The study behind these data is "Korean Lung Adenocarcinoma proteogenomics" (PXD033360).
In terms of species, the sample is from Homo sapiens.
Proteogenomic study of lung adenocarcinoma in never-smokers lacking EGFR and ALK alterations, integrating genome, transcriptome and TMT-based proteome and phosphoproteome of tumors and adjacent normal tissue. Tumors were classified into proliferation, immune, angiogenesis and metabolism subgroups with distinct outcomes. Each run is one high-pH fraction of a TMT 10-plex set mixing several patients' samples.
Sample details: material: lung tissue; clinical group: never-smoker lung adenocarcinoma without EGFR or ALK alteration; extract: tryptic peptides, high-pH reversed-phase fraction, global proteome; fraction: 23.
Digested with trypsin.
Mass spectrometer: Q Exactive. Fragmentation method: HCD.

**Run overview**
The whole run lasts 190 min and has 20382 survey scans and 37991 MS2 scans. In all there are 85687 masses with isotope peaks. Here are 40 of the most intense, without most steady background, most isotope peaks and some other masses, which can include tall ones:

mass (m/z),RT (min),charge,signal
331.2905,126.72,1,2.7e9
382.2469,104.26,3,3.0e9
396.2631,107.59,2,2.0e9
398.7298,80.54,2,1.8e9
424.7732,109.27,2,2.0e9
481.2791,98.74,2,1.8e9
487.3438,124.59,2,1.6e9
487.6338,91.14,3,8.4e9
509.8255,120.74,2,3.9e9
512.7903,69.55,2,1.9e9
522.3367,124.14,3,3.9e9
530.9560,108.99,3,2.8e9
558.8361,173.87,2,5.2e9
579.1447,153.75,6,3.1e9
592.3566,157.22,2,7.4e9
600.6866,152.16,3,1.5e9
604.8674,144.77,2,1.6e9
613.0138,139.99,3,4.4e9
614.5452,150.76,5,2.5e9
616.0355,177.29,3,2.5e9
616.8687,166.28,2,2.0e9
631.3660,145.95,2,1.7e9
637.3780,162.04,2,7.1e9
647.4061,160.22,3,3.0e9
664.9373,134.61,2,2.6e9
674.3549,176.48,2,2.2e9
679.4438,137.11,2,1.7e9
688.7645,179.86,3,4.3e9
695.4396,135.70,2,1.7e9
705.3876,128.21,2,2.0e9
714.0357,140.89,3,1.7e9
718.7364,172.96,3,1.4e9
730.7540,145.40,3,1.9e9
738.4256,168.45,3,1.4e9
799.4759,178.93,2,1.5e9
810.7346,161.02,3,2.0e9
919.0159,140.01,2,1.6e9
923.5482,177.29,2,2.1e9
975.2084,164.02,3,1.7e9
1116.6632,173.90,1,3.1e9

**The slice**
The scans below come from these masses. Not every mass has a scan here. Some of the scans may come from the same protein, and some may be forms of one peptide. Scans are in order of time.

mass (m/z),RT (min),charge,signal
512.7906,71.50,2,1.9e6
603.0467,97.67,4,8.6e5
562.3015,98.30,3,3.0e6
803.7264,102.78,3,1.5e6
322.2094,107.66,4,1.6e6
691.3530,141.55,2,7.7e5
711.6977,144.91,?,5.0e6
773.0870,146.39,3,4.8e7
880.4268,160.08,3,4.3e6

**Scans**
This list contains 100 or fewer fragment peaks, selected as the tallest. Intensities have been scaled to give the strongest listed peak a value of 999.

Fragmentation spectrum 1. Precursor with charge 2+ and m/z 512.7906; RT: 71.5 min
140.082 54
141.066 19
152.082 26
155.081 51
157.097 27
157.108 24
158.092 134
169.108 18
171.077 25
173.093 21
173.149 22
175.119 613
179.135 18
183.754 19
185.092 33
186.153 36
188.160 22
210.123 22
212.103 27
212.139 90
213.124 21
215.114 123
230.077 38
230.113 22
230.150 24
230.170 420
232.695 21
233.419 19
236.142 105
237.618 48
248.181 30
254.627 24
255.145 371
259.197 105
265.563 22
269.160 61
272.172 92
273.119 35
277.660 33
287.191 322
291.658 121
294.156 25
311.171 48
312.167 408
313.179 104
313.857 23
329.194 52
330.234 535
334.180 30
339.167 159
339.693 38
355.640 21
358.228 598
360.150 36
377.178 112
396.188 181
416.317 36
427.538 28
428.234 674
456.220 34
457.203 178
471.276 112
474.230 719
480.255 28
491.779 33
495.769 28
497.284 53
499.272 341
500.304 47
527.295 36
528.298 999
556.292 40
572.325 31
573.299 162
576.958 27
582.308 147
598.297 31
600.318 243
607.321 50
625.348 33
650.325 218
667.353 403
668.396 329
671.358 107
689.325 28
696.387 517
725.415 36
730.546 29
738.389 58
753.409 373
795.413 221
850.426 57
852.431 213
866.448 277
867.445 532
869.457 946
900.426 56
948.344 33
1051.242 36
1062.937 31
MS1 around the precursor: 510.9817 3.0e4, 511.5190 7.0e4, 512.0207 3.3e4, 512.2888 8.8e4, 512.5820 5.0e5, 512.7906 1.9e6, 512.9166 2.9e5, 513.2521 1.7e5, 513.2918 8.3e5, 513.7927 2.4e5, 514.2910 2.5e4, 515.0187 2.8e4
Ranking:
1. (tmt)-GAP(ox)GPAGPR 0.90
From: Collagen alpha-1(III) chain (COL3A1, P02461)
Assignments: internal-GP 155.081 | internal-AP(ox)-CO 157.097 | y1-H2O 157.108 | y1-NH3 158.092 | internal-P(ox)G 171.077 | y1 175.119 | internal-AP(ox) 185.092 | intact tag 230.170 | y2-NH3 255.145 | a1 259.197 | y2 272.172 | b1 287.191 | y3-NH3 312.167 | y3 329.194 | a2 330.234 | y7++ 334.180 | internal-AP(ox)GP 339.167 | b2 358.228 | internal-P(ox)GPAG 396.188 | b3 471.276 | y5-NH3 480.255 | y5 497.284 | a4 500.304 | b4 528.298 | b5 625.348 | y7-NH3 650.325 | y7 667.353 | a6 668.396 | b6 696.387 | a7 725.415 | y8 738.389 | b7 753.409

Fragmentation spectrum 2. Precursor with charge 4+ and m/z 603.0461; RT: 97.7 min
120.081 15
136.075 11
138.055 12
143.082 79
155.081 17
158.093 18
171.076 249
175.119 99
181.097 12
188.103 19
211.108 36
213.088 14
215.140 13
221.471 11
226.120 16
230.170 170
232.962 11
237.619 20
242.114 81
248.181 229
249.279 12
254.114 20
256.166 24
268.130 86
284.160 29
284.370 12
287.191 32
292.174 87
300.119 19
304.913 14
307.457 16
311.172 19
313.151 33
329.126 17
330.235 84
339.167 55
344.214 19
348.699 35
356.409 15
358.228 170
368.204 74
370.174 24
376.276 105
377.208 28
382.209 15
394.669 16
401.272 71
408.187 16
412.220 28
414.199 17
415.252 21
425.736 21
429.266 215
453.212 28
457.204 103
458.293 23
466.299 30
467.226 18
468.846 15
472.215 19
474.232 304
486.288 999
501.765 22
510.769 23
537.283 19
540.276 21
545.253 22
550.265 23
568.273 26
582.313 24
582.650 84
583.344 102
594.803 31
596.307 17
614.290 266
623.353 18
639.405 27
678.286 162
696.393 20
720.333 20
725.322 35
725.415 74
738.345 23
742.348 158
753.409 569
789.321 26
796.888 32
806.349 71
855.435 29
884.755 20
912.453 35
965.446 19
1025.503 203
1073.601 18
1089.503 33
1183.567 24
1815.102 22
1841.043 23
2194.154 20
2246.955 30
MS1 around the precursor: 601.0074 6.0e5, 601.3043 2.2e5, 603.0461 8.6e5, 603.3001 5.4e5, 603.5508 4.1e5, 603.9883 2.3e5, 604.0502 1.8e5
Ranking:
1. (tmt)-GAAGPP(ox)GPP(ox)GAAGTP(ox)GLQGM(ox)P(ox)GER 0.75
From: Collagen alpha-1(III) chain (COL3A1, P02461), if the peptide is right
Assignments: internal-AA 143.082 | internal-GP 155.081 | y1-NH3 158.093 | internal-P(ox)G 171.076 | y1 175.119 | y3++ 181.097 | internal-PP(ox) 211.108 | internal-AGP 226.120 | intact tag 230.170 | y4++ 237.619 | internal-P(ox)GA 242.114 | internal-GPP(ox) 268.130 | internal-P(ox)GL 284.160 | b1 287.191 | internal-P(ox)GE 300.119 | internal-P(ox)GAA 313.151 | a2 330.235 | internal-AGPP(ox) 339.167 | b2 358.228 | internal-P(ox)GAAG 370.174 | y7-H2O++ 394.669 | a3 401.272 | internal-P(ox)GLQ 412.220 | b3 429.266 | y4-NH3 457.204 | a4 458.293 | internal-PP(ox)GAAG 467.226 | y4 474.232 | b4 486.288 | y10++ 545.253 | b5 583.344 | y6-CH4SO 614.290 | y6 678.286 | b6 696.393 | a7 725.415 | y7-CH4SO 742.348 | b7 753.409 | y7-NH3 789.321 | y7 806.349 | y8-CH4SO 855.435 | y9-CH4SO 912.453 | y10-CH4SO 1025.503 | y10 1089.503 | y12-CH4SO 1183.567

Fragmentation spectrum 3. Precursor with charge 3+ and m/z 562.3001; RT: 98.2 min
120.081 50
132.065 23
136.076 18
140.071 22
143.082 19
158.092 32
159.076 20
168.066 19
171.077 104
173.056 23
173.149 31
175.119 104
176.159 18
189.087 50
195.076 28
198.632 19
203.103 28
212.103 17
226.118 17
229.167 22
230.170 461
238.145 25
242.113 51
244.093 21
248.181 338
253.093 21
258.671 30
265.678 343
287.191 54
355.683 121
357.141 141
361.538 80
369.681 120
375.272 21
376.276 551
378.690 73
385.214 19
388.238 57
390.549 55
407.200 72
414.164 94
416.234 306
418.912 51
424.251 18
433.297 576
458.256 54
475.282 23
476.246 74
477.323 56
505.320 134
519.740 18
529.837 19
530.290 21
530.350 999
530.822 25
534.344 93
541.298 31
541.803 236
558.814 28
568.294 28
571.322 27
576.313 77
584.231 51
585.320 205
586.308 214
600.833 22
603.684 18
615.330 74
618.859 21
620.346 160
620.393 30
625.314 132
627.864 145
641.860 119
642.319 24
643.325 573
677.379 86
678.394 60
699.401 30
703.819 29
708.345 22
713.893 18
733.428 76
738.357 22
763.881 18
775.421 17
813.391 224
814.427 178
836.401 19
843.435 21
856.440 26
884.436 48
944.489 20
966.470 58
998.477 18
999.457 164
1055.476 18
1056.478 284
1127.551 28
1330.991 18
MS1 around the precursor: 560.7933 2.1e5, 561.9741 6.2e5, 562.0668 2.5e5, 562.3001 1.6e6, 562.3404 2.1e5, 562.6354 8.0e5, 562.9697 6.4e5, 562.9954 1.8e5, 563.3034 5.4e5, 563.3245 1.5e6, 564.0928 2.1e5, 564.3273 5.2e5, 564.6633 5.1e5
Ranking:
1. (tmt)-GEP(ox)GGP(ox)GADGVPGK(tmt) 0.75
From: Collagen alpha-1(III) chain (COL3A1, P02461), if the peptide is right
Assignments: internal-P(ox)G-CO 143.082 | internal-P(ox)G 171.077 | internal-DG 173.056 | intact tag 230.170 | internal-P(ox)GA 242.113 | internal-GAD 244.093 | y3++ 265.678 | b1 287.191 | internal-EP(ox)GG 357.141 | y1 376.276 | a2 388.238 | internal-P(ox)GADG 414.164 | b2 416.234 | y2 433.297 | y3 530.350 | y10-H2O++ 541.298 | b4-H2O 568.294 | b4 586.308 | a5 615.330 | b5-H2O 625.314 | b5 643.325 | b6-H2O 738.357 | b7 813.391 | a8 856.440 | b8 884.436 | b9 999.457 | b10 1056.478

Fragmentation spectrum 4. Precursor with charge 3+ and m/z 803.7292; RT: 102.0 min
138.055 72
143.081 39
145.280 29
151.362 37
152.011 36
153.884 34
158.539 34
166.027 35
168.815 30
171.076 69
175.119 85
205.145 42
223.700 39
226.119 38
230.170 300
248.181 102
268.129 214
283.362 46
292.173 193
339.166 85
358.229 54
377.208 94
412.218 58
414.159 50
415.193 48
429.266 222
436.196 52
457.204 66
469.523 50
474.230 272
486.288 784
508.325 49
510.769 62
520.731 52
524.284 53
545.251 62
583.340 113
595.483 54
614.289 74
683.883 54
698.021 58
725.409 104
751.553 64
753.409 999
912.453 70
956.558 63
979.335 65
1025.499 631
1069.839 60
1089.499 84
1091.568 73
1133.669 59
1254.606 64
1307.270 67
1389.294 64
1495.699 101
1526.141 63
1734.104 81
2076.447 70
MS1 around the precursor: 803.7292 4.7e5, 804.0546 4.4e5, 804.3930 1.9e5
Ranking:
1. (tmt)-GAAGPP(ox)GPP(ox)GAAGTP(ox)GLQGM(ox)P(ox)GER 0.35
From: Collagen alpha-1(III) chain (COL3A1, P02461), if the peptide is right
Assignments: internal-AA 143.081 | internal-P(ox)G 171.076 | y1 175.119 | internal-AGP 226.119 | intact tag 230.170 | internal-GPP(ox) 268.129 | internal-AGPP(ox) 339.166 | b2 358.229 | internal-P(ox)GLQ 412.218 | b3 429.266 | y4-NH3 457.204 | y4 474.230 | b4 486.288 | y10++ 545.251 | b5 583.340 | y6-CH4SO 614.289 | a7 725.409 | b7 753.409 | y9-CH4SO 912.453 | y10-CH4SO 1025.499 | y10 1089.499 | b11 1091.568 | y13-CH4SO 1254.606

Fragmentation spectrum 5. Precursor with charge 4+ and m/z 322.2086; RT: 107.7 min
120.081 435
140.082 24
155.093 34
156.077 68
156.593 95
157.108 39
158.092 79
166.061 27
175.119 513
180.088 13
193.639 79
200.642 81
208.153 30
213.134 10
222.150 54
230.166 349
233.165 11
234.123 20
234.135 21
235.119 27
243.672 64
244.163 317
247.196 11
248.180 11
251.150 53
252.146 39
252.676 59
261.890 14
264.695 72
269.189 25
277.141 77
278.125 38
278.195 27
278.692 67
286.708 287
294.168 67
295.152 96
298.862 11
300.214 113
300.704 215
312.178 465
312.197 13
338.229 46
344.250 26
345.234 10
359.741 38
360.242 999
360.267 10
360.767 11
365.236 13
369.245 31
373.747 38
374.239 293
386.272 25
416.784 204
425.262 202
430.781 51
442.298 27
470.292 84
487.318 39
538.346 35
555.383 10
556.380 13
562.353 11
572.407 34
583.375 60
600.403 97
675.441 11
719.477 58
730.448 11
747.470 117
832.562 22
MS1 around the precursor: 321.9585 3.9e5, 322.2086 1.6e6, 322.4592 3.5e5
Ranking:
1. (tmt)-RTIFLLHR via the M+1 peak 0.99
From: Translin-associated protein X (TSNAX, Q99598)
Assignments: Imm-F 120.081 | y2++ 156.593 | y1-H2O 157.108 | y1-NH3 158.092 | y1 175.119 | b1++ 193.639 | y3++ 213.134 | b2++ 244.163 | internal-LH 251.150 | y2-H2O 294.168 | y2-NH3 295.152 | b3++ 300.704 | y2 312.178 | b4-H2O++ 365.236 | b4++ 374.239 | b1 386.272 | y3 425.262 | b5++ 430.781 | b2-NH3 470.292 | b2 487.318 | y4 538.346 | a3 572.407 | b3-NH3 583.375 | b3 600.403 | a4 719.477 | b4-NH3 730.448 | b4 747.470

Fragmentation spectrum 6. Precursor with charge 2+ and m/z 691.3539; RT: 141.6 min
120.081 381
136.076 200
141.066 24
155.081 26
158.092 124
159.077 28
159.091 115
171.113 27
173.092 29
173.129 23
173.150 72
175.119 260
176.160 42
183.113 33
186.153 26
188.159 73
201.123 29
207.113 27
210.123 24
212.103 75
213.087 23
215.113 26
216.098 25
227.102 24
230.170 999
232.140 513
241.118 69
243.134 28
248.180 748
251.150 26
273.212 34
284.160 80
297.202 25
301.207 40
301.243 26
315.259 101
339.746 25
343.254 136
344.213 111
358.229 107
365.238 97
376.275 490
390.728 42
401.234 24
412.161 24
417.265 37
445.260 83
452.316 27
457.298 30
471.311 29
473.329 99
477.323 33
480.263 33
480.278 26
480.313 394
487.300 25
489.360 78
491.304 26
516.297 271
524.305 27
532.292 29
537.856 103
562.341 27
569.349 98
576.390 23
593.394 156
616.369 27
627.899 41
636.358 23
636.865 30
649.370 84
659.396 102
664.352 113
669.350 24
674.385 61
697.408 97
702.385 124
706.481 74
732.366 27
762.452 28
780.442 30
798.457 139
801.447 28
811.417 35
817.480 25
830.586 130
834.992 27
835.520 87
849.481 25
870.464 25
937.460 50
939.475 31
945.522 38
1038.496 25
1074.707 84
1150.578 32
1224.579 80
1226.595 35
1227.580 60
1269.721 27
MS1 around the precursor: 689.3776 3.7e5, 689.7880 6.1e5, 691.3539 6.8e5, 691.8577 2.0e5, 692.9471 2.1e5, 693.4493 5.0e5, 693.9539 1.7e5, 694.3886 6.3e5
Ranking:
1. (tmt)-NTAWVSFDGR 0.98
From: NAD kinase (NADK, O95544)
Assignments: Imm-F 120.081 | y1-NH3 158.092 | Imm-W 159.091 | y1 175.119 | y2-NH3 215.113 | intact tag 230.170 | y2 232.140 | b1 344.213 | a2 417.265 | b2 445.260 | b3 516.297 | a4 674.385 | b4 702.385 | b5 801.447 | b6-H2O 870.464 | y8 937.460 | y9 1038.496 | b8 1150.578

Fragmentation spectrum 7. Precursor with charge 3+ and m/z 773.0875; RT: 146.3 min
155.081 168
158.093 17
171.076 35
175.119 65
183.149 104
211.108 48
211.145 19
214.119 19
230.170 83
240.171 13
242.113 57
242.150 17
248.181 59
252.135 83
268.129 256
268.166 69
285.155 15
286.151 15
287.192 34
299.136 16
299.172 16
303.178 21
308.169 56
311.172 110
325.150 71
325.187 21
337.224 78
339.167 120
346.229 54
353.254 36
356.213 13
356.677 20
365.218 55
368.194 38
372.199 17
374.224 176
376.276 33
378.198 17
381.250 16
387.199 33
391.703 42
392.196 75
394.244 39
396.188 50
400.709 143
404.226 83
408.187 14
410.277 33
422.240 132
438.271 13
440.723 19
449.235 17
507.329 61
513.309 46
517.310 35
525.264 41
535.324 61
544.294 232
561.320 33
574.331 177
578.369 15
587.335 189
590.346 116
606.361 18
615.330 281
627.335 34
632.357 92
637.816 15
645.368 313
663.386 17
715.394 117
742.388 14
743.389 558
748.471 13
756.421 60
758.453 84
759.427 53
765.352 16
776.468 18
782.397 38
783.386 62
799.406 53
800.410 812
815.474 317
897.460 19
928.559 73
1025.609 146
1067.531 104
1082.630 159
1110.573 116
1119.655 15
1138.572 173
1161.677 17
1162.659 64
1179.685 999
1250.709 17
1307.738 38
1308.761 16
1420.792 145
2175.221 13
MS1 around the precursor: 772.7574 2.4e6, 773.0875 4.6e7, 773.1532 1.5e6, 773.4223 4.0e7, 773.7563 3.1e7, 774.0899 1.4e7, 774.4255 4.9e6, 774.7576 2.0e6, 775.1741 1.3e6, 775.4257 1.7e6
Ranking:
1. (tmt)-GSP(ox)GAQGPP(ox)GAPGPLGIAGITGAR 0.75
From: Collagen alpha-1(III) chain (COL3A1, P02461), if the peptide is right
Assignments: internal-GP 155.081 | y1-NH3 158.093 | internal-P(ox)G 171.076 | y1 175.119 | internal-PL-CO 183.149 | internal-PP(ox) 211.108 | internal-PL 211.145 | intact tag 230.170 | internal-P(ox)GA 242.113 | internal-GIA 242.150 | internal-PGP 252.135 | internal-GPP(ox) 268.129 | internal-GPL 268.166 | y3-NH3 286.151 | b1 287.192 | internal-GIAG 299.172 | y3 303.178 | internal-GPP(ox)G 325.150 | internal-GPLG 325.187 | internal-PP(ox)GA 339.167 | a2 346.229 | b2-H2O 356.213 | internal-PGPL 365.218 | b2 374.224 | internal-PLGI 381.250 | y4-NH3 387.199 | internal-QGPP(ox) 396.188 | y4 404.226 | internal-PGPLG 422.240 | y11++ 513.309 | y5 517.310 | internal-PGPLGI 535.324 | b4 544.294 | y6 574.331 | a5 587.335 | y13++ 590.346 | b5 615.330 | y7 645.368 | a6 715.394 | b6 743.389 | y8 758.453 | y17++ 759.427 | b7-H2O 782.397 | b7-NH3 783.386 | b7 800.410 | y9 815.474 | b8 897.460 | y10 928.559 | y11 1025.609 | b10 1067.531 | y12 1082.630 | a11 1110.573 | b11 1138.572 | y13-H2O 1161.677 | y13-NH3 1162.659 | y13 1179.685 | y15 1307.738 | y16 1420.792

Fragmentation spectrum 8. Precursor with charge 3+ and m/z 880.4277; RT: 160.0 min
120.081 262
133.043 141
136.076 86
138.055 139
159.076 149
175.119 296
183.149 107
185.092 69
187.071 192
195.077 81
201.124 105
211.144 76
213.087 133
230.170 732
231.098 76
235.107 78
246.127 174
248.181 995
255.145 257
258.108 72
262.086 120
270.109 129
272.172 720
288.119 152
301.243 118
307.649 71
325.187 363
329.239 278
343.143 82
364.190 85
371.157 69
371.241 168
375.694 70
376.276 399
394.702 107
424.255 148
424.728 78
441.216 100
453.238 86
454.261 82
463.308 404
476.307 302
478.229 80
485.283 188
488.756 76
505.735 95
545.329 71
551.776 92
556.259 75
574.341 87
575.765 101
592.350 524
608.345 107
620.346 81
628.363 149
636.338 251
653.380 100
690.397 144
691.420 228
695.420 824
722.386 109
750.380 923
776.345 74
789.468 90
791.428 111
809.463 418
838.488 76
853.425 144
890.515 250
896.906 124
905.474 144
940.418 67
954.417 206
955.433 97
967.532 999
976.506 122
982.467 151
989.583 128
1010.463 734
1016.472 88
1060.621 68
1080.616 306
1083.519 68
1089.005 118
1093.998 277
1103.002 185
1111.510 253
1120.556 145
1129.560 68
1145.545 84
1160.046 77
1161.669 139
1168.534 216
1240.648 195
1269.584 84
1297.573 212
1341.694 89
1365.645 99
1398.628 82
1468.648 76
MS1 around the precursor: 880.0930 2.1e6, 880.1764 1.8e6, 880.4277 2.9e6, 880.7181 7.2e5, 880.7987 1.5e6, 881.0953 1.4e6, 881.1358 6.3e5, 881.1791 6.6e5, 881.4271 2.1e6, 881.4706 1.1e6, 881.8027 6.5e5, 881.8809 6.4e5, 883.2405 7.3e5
Ranking:
1. (tmt)-VFC(cam)NMETGETC(cam)ISANPLNVPR via the M+1 peak 0.99
From: Collagen alpha-1(III) chain (COL3A1, P02461)
Assignments: Imm-F 120.081 | Imm-C(cam) 133.043 | internal-TG 159.076 | y1 175.119 | internal-PL-CO 183.149 | internal-GE 187.071 | internal-IS 201.124 | internal-PL 211.144 | internal-ET-H2O 213.087 | intact tag 230.170 | internal-ET 231.098 | y2-NH3 255.145 | internal-TC(cam) 262.086 | internal-ETG-H2O 270.109 | y2 272.172 | internal-ETG 288.119 | a1 301.243 | internal-NPL 325.187 | b1 329.239 | y3 371.241 | internal-PLNV 424.255 | b2 476.307 | y4 485.283 | a3 608.345 | b3 636.338 | y6 695.420 | a4 722.386 | b4 750.380 | y7 809.463 | y9 967.532 | a6 982.467 | b6 1010.463 | y10 1080.616 | a7 1083.519 | b7 1111.510 | b8 1168.534 | y11 1240.648 | a9 1269.584 | b9 1297.573 | y12 1341.694 | b10 1398.628

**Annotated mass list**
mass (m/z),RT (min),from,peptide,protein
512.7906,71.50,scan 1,(tmt)-GAP(ox)GPAGPR,COL3A1
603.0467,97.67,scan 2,(tmt)-GAAGPP(ox)GPP(ox)GAAGTP(ox)GLQGM(ox)P(ox)GER (uncertain),"COL3A1, if the peptide is right"
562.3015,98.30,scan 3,(tmt)-GEP(ox)GGP(ox)GADGVPGK(tmt) (uncertain),"COL3A1, if the peptide is right"
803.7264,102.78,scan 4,(tmt)-GAAGPP(ox)GPP(ox)GAAGTP(ox)GLQGM(ox)P(ox)GER (only a guess),"COL3A1, if the peptide is right"
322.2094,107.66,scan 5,(tmt)-RTIFLLHR via the M+1 peak,TSNAX
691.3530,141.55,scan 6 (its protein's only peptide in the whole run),(tmt)-NTAWVSFDGR,NADK (rests on one peptide)
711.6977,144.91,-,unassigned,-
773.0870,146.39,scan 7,(tmt)-GSP(ox)GAQGPP(ox)GAPGPLGIAGITGAR (uncertain),"COL3A1, if the peptide is right"
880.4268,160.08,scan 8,(tmt)-VFC(cam)NMETGETC(cam)ISANPLNVPR via the M+1 peak,COL3A1

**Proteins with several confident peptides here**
- Scans 1 and 8: 2 peptides of Collagen alpha-1(III) chain (COL3A1, P02461). These scans cover residues 510-518 and 1292-1312 of its 1466 residues. Scans 2, 3, 4 and 7 may belong here too.